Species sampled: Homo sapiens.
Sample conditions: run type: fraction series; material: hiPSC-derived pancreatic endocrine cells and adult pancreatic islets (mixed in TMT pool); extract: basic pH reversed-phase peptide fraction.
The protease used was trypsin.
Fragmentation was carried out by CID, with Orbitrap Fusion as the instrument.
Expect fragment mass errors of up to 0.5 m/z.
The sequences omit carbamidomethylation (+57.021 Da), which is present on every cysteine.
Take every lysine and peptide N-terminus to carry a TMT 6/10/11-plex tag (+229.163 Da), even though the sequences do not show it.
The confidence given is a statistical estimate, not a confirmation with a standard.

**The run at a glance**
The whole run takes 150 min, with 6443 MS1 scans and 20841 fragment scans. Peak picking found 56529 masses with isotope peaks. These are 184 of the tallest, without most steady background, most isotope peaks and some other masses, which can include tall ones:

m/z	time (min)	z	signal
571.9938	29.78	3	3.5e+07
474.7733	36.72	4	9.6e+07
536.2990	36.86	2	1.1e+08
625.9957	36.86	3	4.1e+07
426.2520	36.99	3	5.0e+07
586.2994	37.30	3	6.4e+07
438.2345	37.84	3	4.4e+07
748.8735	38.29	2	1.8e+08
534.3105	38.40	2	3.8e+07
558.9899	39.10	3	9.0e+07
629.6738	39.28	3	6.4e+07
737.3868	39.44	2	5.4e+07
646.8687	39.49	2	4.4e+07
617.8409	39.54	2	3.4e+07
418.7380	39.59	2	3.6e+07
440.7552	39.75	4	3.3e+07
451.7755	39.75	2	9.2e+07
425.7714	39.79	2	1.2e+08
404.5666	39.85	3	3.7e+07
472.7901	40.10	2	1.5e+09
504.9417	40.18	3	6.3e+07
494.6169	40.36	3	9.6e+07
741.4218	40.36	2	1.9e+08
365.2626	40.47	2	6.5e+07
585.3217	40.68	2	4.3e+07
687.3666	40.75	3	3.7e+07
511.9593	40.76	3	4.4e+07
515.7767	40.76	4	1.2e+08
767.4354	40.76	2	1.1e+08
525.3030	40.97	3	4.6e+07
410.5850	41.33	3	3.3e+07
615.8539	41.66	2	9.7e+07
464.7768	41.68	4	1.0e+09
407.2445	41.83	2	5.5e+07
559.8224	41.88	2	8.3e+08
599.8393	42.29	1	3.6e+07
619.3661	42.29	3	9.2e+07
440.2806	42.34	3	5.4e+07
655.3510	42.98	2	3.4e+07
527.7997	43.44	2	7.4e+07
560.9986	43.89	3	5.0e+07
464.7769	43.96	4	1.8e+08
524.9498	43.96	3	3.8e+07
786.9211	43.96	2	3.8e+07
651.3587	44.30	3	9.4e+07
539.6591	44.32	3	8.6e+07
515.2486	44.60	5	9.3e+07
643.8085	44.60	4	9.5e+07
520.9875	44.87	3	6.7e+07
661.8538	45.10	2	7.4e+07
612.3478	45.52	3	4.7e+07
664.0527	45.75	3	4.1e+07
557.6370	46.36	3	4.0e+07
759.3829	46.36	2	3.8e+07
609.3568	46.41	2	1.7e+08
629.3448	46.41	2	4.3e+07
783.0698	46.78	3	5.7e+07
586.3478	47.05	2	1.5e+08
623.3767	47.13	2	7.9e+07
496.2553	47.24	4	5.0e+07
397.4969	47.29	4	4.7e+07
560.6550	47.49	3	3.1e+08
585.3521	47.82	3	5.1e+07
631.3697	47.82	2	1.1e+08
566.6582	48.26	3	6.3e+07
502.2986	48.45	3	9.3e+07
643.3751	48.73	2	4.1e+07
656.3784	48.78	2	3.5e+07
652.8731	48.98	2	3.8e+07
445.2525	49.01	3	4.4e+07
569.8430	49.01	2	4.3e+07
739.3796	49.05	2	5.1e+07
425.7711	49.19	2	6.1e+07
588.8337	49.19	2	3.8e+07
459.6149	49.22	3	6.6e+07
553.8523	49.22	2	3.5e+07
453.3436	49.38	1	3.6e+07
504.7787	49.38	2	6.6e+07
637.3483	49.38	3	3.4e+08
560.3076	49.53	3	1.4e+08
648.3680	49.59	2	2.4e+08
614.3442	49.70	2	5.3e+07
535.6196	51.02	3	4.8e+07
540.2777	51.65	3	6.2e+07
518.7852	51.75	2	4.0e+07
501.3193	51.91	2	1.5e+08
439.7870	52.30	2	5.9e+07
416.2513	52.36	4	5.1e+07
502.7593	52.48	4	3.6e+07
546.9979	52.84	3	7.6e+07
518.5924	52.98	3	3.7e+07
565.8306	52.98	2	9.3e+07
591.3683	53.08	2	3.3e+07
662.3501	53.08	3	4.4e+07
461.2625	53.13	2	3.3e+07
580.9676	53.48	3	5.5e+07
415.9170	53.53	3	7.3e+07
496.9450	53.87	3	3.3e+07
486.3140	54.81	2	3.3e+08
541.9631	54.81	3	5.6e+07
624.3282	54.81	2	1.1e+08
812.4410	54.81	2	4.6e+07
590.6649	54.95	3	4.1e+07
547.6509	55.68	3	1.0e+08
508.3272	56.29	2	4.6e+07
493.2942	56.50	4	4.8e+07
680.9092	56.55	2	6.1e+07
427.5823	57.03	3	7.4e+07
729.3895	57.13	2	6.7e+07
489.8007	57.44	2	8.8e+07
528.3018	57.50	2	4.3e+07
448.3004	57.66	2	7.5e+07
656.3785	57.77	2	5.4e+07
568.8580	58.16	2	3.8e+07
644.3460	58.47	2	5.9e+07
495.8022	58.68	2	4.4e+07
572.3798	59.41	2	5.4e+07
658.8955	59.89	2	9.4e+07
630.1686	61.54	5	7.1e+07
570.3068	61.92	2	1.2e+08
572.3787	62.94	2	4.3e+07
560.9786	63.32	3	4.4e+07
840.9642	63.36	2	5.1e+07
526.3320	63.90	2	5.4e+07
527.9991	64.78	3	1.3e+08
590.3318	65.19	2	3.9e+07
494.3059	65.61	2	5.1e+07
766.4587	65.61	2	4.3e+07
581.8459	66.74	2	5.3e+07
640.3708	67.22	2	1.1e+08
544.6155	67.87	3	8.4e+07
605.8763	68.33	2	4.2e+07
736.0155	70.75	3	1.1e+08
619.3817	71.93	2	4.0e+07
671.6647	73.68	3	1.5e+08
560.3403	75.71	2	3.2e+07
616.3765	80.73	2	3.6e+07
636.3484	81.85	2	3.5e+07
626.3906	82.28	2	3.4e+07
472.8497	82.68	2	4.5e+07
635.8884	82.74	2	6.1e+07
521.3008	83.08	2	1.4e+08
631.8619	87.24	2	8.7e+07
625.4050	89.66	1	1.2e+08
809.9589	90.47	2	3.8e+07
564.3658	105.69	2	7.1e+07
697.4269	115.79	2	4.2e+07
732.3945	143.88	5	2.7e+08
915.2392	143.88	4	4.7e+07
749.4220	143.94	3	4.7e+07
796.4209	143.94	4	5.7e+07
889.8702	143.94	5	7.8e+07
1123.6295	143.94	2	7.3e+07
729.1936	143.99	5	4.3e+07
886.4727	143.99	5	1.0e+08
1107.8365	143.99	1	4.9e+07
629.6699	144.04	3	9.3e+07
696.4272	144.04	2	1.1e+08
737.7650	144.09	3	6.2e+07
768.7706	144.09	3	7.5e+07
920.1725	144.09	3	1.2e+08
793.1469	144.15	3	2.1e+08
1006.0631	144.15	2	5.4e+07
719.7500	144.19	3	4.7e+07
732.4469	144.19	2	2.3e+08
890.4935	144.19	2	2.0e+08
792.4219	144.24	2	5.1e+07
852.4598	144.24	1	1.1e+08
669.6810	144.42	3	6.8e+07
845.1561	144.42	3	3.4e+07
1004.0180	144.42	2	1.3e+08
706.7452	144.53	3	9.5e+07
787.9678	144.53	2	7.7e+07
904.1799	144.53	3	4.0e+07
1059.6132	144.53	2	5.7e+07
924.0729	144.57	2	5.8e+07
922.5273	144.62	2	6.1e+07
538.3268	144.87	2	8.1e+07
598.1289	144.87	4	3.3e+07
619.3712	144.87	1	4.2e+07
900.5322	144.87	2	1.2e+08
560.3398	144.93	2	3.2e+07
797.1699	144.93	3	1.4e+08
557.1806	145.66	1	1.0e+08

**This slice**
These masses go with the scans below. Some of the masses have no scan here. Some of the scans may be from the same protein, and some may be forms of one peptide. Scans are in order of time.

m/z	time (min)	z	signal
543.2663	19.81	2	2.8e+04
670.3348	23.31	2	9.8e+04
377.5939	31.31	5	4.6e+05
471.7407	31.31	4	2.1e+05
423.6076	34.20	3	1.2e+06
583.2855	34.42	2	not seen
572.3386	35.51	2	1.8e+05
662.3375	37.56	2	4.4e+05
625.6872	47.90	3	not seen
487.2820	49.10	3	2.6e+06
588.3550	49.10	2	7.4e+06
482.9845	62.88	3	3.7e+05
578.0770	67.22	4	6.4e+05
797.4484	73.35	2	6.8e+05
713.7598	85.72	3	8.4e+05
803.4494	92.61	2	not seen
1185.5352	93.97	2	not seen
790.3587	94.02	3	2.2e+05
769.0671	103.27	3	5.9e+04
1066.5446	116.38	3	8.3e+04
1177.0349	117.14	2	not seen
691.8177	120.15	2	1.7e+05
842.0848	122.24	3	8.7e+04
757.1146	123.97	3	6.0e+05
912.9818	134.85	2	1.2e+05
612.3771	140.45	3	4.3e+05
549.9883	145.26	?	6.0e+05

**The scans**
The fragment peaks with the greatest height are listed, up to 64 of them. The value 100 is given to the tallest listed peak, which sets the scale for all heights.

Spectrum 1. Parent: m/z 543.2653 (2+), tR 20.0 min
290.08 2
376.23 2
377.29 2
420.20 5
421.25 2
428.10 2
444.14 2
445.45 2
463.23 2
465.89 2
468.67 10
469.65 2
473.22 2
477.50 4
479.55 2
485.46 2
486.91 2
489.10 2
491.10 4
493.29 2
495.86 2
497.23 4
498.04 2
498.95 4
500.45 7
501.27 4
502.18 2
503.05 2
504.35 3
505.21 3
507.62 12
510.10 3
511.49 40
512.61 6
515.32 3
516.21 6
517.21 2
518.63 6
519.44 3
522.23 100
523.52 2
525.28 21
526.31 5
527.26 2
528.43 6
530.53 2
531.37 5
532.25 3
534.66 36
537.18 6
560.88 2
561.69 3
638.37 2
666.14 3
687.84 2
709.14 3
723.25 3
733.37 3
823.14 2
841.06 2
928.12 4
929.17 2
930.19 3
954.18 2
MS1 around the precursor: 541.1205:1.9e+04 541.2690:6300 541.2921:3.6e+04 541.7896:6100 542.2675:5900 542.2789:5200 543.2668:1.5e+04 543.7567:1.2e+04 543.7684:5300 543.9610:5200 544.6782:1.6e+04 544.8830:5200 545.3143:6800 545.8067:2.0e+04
Possible identities:
1. FCEGSTR - 0.90
From: A disintegrin and metalloproteinase with thrombospondin motifs 16 (ADAMTS16, Q8TE57)
Annotated peaks: 534.66: precursor-H2O++, 537.18: b2, 420.20: y4, 666.14: b3, 723.25: b4, 709.14: y6, 421.25: y4 M+1

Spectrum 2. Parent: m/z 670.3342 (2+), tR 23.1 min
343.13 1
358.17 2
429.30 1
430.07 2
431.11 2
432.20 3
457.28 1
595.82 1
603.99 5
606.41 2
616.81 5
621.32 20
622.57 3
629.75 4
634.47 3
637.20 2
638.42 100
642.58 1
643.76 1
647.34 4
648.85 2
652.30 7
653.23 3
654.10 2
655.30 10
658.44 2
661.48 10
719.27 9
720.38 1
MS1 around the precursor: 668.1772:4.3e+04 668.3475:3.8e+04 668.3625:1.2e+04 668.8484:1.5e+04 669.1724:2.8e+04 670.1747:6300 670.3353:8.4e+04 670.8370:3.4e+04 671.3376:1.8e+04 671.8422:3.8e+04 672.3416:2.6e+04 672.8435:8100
Possible identities:
1. QVM[Oxidation]N[Deamidated]GFQNR - 0.95
From: Procathepsin L (CTSL, P07711)
Annotated peaks: 621.32: y5, 661.48: precursor-H2O++, 719.27: b4, 720.38: b4 M+1

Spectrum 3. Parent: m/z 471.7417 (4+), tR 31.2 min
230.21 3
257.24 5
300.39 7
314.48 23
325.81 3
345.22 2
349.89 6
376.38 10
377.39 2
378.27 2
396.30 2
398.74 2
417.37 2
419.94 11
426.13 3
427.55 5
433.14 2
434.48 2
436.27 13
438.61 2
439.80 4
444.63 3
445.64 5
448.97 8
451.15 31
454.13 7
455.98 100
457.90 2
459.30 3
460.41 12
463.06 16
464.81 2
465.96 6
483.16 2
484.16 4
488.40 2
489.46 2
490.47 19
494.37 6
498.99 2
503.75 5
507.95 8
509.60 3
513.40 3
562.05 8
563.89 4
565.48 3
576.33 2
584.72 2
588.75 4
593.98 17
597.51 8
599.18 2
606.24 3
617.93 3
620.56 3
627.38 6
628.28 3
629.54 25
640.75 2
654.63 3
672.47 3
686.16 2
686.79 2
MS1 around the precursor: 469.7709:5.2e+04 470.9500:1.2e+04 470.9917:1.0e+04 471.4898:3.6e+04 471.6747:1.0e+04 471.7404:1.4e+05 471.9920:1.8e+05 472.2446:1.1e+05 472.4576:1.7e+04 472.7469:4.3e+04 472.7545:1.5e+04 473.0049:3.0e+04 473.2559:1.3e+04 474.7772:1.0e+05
Possible identities:
1. IFHAGDCGM[Oxidation]HHK - 0.99
From: Alpha-1,6-mannosyl-glycoprotein 2-beta-N-acetylglucosaminyltransferase (MGAT2, Q10469)
Annotated peaks: 629.54: y9++, 314.48: b3++, 490.47: b2, 593.98: y8++, 419.94: y9+++, 376.38: y1, 627.38: b3, 513.40: y2, 628.28: b3 M+1, 377.39: y1 M+1

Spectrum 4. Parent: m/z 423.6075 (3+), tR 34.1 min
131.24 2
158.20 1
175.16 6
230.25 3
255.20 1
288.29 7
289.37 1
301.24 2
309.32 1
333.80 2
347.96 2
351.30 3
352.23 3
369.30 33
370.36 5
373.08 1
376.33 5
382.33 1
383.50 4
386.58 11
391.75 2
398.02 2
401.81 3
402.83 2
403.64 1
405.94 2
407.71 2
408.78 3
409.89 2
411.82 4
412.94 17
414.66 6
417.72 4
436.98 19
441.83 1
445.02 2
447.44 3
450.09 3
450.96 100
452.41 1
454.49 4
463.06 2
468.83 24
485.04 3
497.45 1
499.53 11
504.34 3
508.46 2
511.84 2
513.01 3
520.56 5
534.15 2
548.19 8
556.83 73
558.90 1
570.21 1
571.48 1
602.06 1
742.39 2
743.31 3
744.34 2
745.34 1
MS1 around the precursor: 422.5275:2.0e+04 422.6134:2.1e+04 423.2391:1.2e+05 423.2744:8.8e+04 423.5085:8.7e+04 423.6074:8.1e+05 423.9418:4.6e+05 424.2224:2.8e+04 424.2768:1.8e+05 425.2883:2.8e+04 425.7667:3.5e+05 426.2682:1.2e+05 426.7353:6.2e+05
Possible identities:
1. ALKEPPR - 0.80
From: Large ribosomal subunit protein uL11 (RPL12, P30050), if the peptide is right
Annotated peaks: 450.96: b4++, 369.30: y3, 386.58: b3++, 499.53: b5++, 175.16: y1, 370.36: y3 M+1, 485.04: y6++, 351.30: y3-H2O

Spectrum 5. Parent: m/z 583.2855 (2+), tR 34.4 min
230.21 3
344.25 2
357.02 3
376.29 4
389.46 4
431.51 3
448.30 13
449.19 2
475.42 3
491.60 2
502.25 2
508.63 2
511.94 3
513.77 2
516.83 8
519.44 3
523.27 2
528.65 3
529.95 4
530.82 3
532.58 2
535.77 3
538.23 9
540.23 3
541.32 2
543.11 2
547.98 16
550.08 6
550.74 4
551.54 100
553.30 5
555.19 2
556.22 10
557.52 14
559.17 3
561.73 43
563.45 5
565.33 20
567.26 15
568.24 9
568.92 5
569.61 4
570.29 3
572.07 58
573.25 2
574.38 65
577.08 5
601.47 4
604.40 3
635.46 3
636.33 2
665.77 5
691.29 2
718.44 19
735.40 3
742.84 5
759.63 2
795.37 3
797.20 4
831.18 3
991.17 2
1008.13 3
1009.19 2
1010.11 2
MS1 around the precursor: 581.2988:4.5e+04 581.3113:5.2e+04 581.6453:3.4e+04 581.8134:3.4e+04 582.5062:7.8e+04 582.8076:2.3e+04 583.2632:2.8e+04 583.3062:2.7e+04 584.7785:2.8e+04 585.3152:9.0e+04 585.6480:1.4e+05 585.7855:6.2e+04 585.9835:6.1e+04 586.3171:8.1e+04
Possible identities:
1. NMGADLCR - 0.99
From: Procollagen-lysine,2-oxoglutarate 5-dioxygenase 1 (PLOD1, Q02809)
Annotated peaks: 574.38: precursor-H2O++, 718.44: b5, 448.30: y3, 563.45: y4, 475.42: b2, 449.19: y3 M+1, 344.25: b1

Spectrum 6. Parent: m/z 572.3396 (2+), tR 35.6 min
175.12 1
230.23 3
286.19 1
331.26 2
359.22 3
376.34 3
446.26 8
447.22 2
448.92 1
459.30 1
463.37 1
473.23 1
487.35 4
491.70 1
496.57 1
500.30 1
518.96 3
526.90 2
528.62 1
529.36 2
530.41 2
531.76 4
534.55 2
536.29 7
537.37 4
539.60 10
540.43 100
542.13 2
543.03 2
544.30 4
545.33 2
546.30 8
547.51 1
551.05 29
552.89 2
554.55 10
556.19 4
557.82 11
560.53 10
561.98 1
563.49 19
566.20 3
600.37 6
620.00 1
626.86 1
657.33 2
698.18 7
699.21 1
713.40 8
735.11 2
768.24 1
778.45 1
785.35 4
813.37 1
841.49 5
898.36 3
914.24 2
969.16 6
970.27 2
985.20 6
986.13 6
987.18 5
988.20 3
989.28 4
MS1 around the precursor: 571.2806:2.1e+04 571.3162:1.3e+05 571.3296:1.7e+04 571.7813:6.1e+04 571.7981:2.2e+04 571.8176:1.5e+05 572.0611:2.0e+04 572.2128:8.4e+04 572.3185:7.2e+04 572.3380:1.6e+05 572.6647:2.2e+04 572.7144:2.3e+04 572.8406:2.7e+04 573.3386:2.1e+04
Possible identities:
1. EQILQQR - 0.90
From: Nesprin-1 (SYNE1, Q8NF91) (or a close relative)
Annotated peaks: 563.49: precursor-H2O++, 713.40: b4, 600.37: b3, 841.49: b5, 785.35: y6, 487.35: b2, 544.30: y4, 359.22: b1, 175.12: y1

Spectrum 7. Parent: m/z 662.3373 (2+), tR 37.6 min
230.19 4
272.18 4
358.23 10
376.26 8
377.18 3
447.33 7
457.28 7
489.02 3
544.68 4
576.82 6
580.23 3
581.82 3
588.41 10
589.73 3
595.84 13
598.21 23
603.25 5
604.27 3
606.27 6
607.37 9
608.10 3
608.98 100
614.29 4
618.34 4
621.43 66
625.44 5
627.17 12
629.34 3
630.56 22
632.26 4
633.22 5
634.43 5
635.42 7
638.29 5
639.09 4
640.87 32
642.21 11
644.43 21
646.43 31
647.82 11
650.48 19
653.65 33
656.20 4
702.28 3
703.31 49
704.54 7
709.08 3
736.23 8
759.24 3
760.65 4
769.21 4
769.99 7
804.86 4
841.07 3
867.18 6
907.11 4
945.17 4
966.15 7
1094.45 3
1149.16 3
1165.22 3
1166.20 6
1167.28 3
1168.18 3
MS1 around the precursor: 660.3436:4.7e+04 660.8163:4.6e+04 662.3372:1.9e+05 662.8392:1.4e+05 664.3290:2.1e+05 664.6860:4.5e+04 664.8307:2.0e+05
Possible identities:
1. QVMN[Deamidated]GFQNR - 0.99
From: Procathepsin L (CTSL, P07711)
Annotated peaks: 621.43: y5, 703.31: b4, 653.65: precursor-H2O++, 358.23: b1, 588.41: b3, 736.23: y6, 457.28: b2, 272.18: y2-NH3

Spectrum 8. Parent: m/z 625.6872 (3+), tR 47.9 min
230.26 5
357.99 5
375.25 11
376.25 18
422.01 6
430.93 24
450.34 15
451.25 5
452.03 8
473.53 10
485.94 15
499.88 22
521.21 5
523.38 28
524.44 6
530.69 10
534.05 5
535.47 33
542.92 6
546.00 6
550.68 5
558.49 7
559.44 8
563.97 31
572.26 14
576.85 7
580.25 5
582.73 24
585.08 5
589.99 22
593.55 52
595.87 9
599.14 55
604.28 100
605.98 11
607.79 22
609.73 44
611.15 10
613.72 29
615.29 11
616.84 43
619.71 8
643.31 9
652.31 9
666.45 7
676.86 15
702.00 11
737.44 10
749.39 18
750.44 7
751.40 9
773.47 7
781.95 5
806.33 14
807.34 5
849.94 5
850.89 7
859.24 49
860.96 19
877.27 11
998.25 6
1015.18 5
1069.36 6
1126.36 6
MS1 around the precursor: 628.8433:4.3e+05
Possible identities:
1. RAQEQGVAGPEFK - 0.99
From: Kinesin-like protein KIF21B (KIF21B, O75037)
Annotated peaks: 535.47: b8++, 563.97: b9++, 523.38: y2, 499.88: b7++, 376.25: y1, 749.39: y4, 676.86: b11++, 450.34: b6++, 572.26: y9-H2O++, 806.33: y5, 877.27: y6, 375.25: y4++, 652.31: y3, 619.71: precursor-H2O+++, 524.44: y2 M+1, 807.34: y5 M+1

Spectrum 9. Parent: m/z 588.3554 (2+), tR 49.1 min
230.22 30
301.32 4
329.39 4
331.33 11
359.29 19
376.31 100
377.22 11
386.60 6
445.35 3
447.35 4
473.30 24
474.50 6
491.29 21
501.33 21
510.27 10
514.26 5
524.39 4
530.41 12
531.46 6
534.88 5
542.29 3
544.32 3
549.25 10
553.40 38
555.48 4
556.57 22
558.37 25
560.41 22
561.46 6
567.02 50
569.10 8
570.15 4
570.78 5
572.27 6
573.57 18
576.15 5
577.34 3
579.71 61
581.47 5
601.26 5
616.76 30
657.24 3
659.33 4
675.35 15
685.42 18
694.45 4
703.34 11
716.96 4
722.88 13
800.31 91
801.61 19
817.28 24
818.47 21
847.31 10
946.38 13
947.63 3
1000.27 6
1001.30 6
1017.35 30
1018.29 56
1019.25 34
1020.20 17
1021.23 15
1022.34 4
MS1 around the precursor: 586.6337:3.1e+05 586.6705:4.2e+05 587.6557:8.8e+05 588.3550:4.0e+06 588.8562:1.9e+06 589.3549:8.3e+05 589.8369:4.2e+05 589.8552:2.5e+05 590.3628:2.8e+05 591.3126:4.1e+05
Possible identities:
1. VGDDIAK - 0.98
From: Large ribosomal subunit protein uL11 (RPL12, P30050)
Annotated peaks: 376.31: y1, 800.31: b6, 579.71: precursor-H2O++, 473.30: a3, 560.41: y3, 501.33: b3, 359.29: y1-NH3, 675.35: y4, 377.22: y1 M+1, 847.31: y6, 561.46: y3 M+1, 447.35: y2, 301.32: a1

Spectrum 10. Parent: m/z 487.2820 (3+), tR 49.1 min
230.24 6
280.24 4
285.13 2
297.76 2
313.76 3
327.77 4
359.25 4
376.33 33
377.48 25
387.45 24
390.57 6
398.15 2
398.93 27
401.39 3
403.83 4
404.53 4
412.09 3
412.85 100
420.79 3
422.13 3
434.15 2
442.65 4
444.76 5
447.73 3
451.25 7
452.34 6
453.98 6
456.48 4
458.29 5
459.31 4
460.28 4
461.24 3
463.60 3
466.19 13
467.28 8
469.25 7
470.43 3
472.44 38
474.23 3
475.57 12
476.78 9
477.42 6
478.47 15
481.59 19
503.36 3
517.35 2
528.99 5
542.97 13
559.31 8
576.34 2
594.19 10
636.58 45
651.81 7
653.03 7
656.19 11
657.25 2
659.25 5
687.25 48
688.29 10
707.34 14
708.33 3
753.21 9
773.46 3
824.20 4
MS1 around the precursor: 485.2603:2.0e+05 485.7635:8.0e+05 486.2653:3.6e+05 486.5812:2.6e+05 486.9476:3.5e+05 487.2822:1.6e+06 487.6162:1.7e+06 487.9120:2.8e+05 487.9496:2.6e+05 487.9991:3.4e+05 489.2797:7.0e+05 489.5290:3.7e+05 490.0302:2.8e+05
Possible identities:
1. EEAQHFIK - 0.90
From: AP-4 complex accessory subunit Tepsin (TEPSIN, Q96N21)
Annotated peaks: 412.85: b5++, 687.25: b4, 636.58: y3, 472.44: y2-NH3, 376.33: y1, 387.45: y4++, 481.59: precursor-H2O+++, 542.97: b7++, 688.29: b4 M+1, 559.31: b3, 773.46: y4

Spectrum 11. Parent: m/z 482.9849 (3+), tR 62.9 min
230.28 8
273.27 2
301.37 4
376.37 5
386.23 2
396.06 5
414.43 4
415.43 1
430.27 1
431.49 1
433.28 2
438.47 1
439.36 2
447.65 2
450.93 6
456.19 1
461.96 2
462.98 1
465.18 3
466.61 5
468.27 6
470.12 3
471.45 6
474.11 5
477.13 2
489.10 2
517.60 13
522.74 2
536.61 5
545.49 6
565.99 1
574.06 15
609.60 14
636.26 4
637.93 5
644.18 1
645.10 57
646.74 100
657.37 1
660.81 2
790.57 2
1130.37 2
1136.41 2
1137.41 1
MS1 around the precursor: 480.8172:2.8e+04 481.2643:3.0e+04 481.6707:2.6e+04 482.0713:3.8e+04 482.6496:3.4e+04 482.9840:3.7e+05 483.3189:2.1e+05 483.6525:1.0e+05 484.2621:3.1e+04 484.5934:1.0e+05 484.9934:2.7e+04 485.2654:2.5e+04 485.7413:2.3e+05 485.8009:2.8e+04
Possible identities:
1. AIGWGKK - 0.99
From: Metaxin-2 (MTX2, O75431)
Annotated peaks: 574.06: y6++, 517.60: y5++, 471.45: b3, 376.37: y1, 536.61: b6++, 396.06: y3++, 301.37: b1, 414.43: b2, 489.10: y4++, 477.13: precursor-H2O+++, 415.43: b2 M+1

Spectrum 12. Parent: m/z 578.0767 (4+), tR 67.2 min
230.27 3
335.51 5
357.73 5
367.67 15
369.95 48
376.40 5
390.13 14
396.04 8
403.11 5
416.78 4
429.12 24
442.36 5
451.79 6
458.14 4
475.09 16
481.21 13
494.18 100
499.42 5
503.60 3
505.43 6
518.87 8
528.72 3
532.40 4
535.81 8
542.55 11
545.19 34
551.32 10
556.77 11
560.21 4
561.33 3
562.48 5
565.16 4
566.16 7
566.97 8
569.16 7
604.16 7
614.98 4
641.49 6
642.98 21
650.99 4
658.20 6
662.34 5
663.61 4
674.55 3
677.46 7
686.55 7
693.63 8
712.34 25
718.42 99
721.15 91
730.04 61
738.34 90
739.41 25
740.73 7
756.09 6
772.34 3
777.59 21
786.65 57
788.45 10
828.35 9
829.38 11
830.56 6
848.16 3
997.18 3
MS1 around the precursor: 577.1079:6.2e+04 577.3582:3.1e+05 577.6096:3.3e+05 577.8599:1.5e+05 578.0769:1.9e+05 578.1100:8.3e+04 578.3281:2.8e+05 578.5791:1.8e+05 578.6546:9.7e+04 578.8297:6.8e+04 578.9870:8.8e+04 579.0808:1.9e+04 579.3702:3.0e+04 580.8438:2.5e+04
Possible identities:
1. DGKEVTPVSSIPVETHR - 0.99
From: Endoplasmic reticulum transmembrane helix translocase (ATP13A1, Q9HD20)
Annotated peaks: 494.18: b5++, 721.15: b10-H2O++, 738.34: y6, 730.04: b10++, 786.65: b11++, 369.95: y6++, 545.19: b6++, 739.41: y6 M+1, 642.98: b8++, 777.59: b11-H2O++, 542.55: y4, 686.55: b9++, 641.49: y5

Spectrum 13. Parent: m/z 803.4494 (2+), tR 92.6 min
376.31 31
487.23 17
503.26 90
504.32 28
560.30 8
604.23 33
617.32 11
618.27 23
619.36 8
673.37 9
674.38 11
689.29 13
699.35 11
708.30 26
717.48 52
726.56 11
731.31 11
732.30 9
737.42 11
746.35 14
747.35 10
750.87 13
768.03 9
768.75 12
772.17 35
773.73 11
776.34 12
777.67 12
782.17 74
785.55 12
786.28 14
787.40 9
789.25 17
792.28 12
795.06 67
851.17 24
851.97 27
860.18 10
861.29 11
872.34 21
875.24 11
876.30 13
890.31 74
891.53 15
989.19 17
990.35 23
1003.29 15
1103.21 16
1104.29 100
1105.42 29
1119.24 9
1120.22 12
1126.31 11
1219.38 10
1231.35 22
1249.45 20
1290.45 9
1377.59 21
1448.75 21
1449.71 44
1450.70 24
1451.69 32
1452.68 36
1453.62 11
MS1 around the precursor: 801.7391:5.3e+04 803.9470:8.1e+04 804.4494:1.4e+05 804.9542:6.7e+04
Possible identities:
1. QEMIEELQK - 0.90
From: General transcription and DNA repair factor IIH helicase/translocase subunit XPB (ERCC3, P19447)
Annotated peaks: 376.31: y1, 618.27: b3, 487.23: b2, 746.35: y4, 731.31: b4, 617.32: y3, 560.30: y7++, 619.36: b3 M+1

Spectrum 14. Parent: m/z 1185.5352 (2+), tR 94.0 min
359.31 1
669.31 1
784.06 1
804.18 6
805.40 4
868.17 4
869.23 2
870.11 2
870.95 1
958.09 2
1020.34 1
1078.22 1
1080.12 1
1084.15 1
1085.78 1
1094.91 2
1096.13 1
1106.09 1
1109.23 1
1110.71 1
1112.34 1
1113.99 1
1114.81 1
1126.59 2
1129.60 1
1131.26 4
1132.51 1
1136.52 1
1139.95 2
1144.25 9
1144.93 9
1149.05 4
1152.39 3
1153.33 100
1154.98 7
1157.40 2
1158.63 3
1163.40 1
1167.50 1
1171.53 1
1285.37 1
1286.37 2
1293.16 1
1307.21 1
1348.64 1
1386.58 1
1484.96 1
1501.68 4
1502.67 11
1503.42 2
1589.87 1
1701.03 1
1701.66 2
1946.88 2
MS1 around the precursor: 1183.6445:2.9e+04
Possible identities:
1. EYFNSSTNLTDSCM[Oxidation]DLAR at M+1 - 0.75
From: NBAS subunit of NRZ tethering complex (NBAS, A2RRP1), if the peptide is right
Annotated peaks: 1144.25: a8, 868.17: y7, 1501.68: b11, 869.23: y7 M+1

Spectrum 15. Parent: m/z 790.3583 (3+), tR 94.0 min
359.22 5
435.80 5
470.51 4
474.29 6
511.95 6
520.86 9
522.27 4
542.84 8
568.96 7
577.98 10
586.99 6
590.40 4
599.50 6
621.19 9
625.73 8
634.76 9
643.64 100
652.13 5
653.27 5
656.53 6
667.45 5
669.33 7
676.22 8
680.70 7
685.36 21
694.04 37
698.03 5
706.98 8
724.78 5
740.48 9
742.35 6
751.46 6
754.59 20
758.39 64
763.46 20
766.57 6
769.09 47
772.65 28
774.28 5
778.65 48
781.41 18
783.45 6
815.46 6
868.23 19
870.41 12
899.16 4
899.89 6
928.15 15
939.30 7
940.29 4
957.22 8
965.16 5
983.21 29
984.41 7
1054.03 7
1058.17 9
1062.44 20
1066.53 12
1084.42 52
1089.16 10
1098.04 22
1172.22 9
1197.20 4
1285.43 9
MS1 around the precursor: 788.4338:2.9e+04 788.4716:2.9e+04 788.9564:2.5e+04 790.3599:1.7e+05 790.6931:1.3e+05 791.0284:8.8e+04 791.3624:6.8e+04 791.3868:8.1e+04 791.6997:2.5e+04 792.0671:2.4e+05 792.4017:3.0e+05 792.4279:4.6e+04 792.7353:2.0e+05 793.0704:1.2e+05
Possible identities:
1. EYFNSSTNLTDSCM[Oxidation]DLAR - 0.99
From: NBAS subunit of NRZ tethering complex (NBAS, A2RRP1)
Annotated peaks: 643.64: b9++, 1084.42: y9, 694.04: b10++, 983.21: y8, 1098.04: b17++, 1062.44: b16++, 868.23: y7, 781.41: y6, 870.41: b5, 1058.17: b7, 1172.22: b8, 1285.43: b9, 621.19: y5, 957.22: b6, 542.84: y9++, 669.33: b3, 474.29: y4, 751.46: b11++, 965.16: y8-H2O, 522.27: b2

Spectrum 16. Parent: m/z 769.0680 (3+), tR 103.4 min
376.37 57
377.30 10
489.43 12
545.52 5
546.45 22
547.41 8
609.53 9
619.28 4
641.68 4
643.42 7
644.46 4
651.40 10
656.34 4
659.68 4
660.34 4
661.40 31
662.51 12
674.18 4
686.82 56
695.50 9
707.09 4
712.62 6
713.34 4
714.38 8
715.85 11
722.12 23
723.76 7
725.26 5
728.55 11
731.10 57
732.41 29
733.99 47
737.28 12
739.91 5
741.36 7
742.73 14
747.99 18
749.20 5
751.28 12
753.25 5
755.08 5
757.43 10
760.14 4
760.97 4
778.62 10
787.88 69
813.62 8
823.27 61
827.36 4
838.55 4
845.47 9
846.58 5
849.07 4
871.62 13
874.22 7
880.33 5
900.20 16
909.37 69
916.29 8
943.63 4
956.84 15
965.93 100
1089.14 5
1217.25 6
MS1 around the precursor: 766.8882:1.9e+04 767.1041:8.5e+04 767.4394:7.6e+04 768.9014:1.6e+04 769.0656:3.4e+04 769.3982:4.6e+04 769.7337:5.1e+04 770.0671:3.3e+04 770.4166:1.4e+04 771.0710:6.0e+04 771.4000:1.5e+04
Possible identities:
1. DCGGPASSGAGATAALADGLK - 0.99
From: Zinc finger protein 608 (ZNF608, Q9ULD9)
Annotated peaks: 965.93: b20++, 909.37: b19++, 787.88: b16++, 823.27: b17++, 731.10: b15++, 376.37: y1, 661.40: y4, 732.41: y5, 722.12: b15-H2O++, 546.45: y3, 900.20: b19-H2O++, 871.62: b18-H2O++, 489.43: y2, 662.51: y4 M+1, 377.30: y1 M+1, 778.62: b16-H2O++, 845.47: y6, 695.50: b14++, 714.38: y5-H2O, 547.41: y3 M+1, 874.22: b7, 643.42: y4-H2O, 846.58: y6 M+1, 760.14: y15++, 619.28: b4

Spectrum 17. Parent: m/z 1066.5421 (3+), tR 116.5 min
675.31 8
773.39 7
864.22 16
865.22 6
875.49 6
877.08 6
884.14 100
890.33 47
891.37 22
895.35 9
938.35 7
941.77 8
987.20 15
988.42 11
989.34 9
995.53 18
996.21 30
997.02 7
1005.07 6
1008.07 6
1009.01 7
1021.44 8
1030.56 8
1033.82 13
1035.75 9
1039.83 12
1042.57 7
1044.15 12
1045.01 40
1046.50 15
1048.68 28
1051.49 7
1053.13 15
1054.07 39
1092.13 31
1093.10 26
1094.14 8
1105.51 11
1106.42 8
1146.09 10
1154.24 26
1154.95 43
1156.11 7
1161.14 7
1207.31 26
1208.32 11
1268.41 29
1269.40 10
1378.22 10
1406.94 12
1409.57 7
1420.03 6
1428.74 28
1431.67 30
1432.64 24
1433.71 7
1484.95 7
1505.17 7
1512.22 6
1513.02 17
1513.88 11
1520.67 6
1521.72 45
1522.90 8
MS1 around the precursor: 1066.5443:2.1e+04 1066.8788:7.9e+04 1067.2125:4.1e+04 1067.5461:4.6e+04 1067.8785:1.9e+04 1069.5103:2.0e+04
Possible identities:
1. LTSNQSQGSALDKSDDSDSSLSEVLR - 0.90
From: Kinesin-like protein KIF21B (KIF21B, O75037)
Annotated peaks: 884.14: y14++, 890.33: y8, 1154.95: b18++, 1092.13: y10, 996.21: b15++, 1431.67: b12, 1207.31: y11, 1093.10: y10 M+1, 1432.64: b12 M+1, 891.37: y8 M+1, 1033.82: y17++, 1208.32: y11 M+1, 1105.51: y19++, 895.35: b13++, 1409.57: y13, 773.39: b5, 938.35: b14++, 1512.22: b25++

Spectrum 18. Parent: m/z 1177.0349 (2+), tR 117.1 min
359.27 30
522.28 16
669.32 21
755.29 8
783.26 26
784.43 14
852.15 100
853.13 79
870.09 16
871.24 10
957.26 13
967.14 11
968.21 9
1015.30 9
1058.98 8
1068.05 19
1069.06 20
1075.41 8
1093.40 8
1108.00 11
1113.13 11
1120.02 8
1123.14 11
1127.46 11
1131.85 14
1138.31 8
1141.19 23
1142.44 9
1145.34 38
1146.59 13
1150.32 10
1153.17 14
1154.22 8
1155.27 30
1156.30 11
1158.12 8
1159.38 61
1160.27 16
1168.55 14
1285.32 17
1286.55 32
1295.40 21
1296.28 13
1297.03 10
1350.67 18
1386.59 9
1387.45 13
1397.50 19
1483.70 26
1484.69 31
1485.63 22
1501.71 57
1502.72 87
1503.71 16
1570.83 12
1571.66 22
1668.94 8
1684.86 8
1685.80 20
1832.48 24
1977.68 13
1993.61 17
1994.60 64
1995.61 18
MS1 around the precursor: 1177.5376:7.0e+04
Against scan 15, this peptide measures about 16.00 Da lighter. Shared peaks include that scan's b2, b3, b5, b6 and b9. Shifted by that mass: that scan's y7 to 852.15, y8 to 967.14.
Possible identities:
1. EYFNSSTNLTDSCMDLAR - 0.99
From: NBAS subunit of NRZ tethering complex (NBAS, A2RRP1)
Annotated peaks: 852.15: y7, 1994.60: y17, 1501.71: b11, 1155.27: b8-NH3, 359.27: y3 or b1, 1483.70: y13 or b11-H2O, 783.26: b4, 1571.66: b12-NH3, 669.32: b3, 1295.40: y11, 1995.61: y17 M+1, 1285.32: b9, 522.28: b2, 870.09: b5, 784.43: b4 M+1, 1296.28: y11 M+1, 1977.68: b15-NH3 or y17-NH3, 957.26: b6, 967.14: y8, 1156.30: b8-NH3 M+1, 871.24: b5 M+1, 1386.59: b10, 968.21: y8 M+1, 755.29: a4

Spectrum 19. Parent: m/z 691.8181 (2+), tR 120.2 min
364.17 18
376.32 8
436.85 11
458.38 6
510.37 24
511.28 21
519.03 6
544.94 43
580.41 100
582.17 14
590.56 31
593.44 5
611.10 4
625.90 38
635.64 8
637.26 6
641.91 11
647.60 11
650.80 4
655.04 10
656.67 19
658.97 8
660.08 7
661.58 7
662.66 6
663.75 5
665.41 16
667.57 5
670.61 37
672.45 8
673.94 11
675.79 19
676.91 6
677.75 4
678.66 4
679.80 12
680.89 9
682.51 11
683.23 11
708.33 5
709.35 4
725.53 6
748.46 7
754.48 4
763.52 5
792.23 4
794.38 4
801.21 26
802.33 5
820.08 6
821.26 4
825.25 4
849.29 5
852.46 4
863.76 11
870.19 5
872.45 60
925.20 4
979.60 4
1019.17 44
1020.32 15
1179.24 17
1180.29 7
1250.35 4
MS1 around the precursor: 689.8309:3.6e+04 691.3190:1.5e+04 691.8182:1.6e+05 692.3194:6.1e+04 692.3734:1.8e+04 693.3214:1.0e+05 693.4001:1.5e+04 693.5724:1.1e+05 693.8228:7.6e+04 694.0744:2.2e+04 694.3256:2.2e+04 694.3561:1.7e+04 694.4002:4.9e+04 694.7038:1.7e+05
Possible identities:
1. LDPDMAFCAN - 0.99
From: Procollagen-lysine,2-oxoglutarate 5-dioxygenase 1 (PLOD1, Q02809)
Annotated peaks: 872.45: b6, 670.61: b4, 801.21: b5, 364.17: y3, 582.17: y5, 458.38: b2, 802.33: b5 M+1, 925.20: y8

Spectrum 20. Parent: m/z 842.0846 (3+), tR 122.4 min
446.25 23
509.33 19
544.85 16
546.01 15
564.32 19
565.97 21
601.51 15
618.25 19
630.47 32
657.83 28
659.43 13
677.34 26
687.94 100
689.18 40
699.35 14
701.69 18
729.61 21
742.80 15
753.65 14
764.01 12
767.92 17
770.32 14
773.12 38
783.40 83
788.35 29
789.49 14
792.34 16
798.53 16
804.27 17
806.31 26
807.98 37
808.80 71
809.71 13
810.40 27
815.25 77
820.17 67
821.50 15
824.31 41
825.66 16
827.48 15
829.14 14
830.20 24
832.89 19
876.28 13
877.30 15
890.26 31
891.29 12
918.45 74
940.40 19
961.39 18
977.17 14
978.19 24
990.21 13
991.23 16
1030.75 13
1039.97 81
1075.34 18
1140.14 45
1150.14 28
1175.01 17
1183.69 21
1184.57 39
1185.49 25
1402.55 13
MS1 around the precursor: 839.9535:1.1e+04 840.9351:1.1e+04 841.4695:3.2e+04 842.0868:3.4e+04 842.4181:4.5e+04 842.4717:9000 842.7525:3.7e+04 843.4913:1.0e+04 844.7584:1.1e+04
Possible identities:
1. SLKETIEDCWDQDAEAR - 0.99
From: Bone morphogenetic protein receptor type-2 (BMPR2, Q13873)
Annotated peaks: 687.94: b8++, 1039.97: b13++, 918.45: b11++, 1140.14: b15++, 630.47: b7++, 446.25: y4, 565.97: b6++, 509.33: b5++, 1075.34: b14++, 804.27: y7, 767.92: b9++, 770.32: b3-NH3, 990.21: y8

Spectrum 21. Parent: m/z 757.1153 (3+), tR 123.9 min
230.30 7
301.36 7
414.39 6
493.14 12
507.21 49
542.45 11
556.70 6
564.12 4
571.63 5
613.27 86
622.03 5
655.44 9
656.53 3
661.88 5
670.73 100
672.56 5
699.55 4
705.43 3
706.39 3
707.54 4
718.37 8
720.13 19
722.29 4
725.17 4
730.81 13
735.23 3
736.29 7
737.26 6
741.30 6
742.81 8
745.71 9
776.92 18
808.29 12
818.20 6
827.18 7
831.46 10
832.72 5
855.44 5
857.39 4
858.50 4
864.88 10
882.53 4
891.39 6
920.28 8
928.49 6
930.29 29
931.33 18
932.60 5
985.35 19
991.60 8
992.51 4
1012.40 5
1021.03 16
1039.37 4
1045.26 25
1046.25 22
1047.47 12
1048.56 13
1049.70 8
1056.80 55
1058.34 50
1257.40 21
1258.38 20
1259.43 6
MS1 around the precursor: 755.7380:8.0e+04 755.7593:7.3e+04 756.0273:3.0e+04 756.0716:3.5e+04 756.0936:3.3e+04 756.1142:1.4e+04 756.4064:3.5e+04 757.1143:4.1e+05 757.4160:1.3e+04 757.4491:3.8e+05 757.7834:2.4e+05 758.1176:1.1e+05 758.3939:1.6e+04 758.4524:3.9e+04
Possible identities:
1. ALQLKPDDVITQSNLR - 0.99
From: Protein O-mannosyl-transferase TMTC2 (TMTC2, Q8N394)
Annotated peaks: 670.73: b8++, 613.27: b7++, 507.21: b5++, 930.29: y8, 1045.26: y9, 1257.40: y11, 1258.38: y11 M+1, 985.35: y15++, 720.13: b9++, 931.33: y8 M+1, 776.92: b10++, 1048.56: b15++, 808.29: y12++, 542.45: b3, 864.88: y13++, 831.46: y7, 655.44: b4, 991.60: b14++, 718.37: y6, 827.18: b11++, 928.49: y14++, 1012.40: b5, 656.53: b4 M+1

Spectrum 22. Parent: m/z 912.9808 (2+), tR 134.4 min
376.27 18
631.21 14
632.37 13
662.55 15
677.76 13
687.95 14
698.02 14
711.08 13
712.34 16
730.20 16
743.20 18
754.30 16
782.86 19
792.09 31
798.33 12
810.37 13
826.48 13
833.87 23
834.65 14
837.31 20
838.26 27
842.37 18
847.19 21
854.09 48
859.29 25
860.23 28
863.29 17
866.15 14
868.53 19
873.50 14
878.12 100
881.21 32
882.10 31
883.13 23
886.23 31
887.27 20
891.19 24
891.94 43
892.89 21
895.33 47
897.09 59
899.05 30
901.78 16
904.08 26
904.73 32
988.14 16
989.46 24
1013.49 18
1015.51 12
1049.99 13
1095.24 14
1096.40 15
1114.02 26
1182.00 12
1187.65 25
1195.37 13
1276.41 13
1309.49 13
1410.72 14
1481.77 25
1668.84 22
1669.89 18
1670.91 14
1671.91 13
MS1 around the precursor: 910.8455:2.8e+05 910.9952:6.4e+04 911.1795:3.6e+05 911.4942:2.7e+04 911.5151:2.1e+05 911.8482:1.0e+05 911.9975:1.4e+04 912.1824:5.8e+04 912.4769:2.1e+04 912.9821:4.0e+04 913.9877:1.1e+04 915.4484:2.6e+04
Possible identities:
1. DATNVEESFTILTR - 0.90
From: Ras-related protein Rab-39A (RAB39A, Q14964)
Annotated peaks: 904.08: precursor-H2O++, 859.29: b6, 837.31: y7, 842.37: b6-NH3, 712.34: b5-H2O, 730.20: b5, 631.21: b4

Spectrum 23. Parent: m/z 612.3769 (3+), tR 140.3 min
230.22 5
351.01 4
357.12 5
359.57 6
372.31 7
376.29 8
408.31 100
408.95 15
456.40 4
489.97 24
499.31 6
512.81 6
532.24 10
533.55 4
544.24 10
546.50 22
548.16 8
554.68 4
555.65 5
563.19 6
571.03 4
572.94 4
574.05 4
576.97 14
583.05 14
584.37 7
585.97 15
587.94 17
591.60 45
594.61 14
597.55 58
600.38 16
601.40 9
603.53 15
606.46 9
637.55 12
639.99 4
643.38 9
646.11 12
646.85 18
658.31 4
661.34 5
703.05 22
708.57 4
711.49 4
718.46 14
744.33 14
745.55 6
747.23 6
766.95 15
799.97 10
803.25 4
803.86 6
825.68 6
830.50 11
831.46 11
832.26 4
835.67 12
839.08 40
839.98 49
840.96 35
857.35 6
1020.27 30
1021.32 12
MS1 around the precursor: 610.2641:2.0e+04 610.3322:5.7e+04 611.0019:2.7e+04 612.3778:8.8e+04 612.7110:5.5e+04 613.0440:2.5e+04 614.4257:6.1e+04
Possible identities:
1. LKDYLTVLQQR - 0.99
From: Ubiquitin carboxyl-terminal hydrolase 25 (USP25, Q9UHP3)
Annotated peaks: 408.31: b3++, 489.97: b4++, 546.50: b5++, 703.05: b8++, 646.85: b7++, 587.94: b6-H2O++, 766.95: b9++, 744.33: y6, 637.55: b7-H2O++, 544.24: y4, 606.46: precursor-H2O+++, 643.38: y5, 747.23: y10++

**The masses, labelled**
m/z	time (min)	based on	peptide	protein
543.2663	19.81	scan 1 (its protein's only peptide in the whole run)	FCEGSTR	ADAMTS16 (rests on one peptide)
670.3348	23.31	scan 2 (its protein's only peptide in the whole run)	QVM[Oxidation]N[Deamidated]GFQNR	CTSL (rests on one peptide)
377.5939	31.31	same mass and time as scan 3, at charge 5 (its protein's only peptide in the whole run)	IFHAGDCGM[Oxidation]HHK	MGAT2 (rests on one peptide)
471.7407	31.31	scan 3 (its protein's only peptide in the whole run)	IFHAGDCGM[Oxidation]HHK	MGAT2 (rests on one peptide)
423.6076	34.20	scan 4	ALKEPPR (uncertain)	RPL12, if the peptide is right
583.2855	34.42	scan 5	NMGADLCR	PLOD1
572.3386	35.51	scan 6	EQILQQR	SYNE1 (or a close relative)
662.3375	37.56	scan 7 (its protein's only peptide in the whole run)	QVMN[Deamidated]GFQNR	CTSL (rests on one peptide)
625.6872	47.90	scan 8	RAQEQGVAGPEFK	KIF21B
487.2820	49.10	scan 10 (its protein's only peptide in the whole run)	EEAQHFIK	TEPSIN (rests on one peptide)
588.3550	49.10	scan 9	VGDDIAK	RPL12
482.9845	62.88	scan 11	AIGWGKK	MTX2
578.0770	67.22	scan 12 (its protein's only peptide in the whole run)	DGKEVTPVSSIPVETHR	ATP13A1 (rests on one peptide)
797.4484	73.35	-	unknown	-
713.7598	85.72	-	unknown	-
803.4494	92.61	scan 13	QEMIEELQK	ERCC3
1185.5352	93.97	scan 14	EYFNSSTNLTDSCM[Oxidation]DLAR at M+1 (uncertain)	NBAS, if the peptide is right
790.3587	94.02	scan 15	EYFNSSTNLTDSCM[Oxidation]DLAR	NBAS
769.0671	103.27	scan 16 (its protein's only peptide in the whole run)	DCGGPASSGAGATAALADGLK	ZNF608 (rests on one peptide)
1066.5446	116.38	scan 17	LTSNQSQGSALDKSDDSDSSLSEVLR	KIF21B
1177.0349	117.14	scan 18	EYFNSSTNLTDSCMDLAR	NBAS
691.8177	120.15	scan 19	LDPDMAFCAN	PLOD1
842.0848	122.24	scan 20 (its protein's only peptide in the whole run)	SLKETIEDCWDQDAEAR	BMPR2 (rests on one peptide)
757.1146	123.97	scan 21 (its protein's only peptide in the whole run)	ALQLKPDDVITQSNLR	TMTC2 (rests on one peptide)
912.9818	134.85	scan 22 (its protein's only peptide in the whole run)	DATNVEESFTILTR	RAB39A (rests on one peptide)
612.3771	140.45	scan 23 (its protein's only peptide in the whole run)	LKDYLTVLQQR	USP25 (rests on one peptide)
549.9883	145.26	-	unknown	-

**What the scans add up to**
- Scans 5 and 19: 2 peptides of Procollagen-lysine,2-oxoglutarate 5-dioxygenase 1 (PLOD1, Q02809). These scans cover residues 363-370 and 477-486 of its 727 residues.
- Scans 8 and 17: 2 peptides of Kinesin-like protein KIF21B (KIF21B, O75037). These scans cover residues 130-142 and 1256-1281 of its 1637 residues.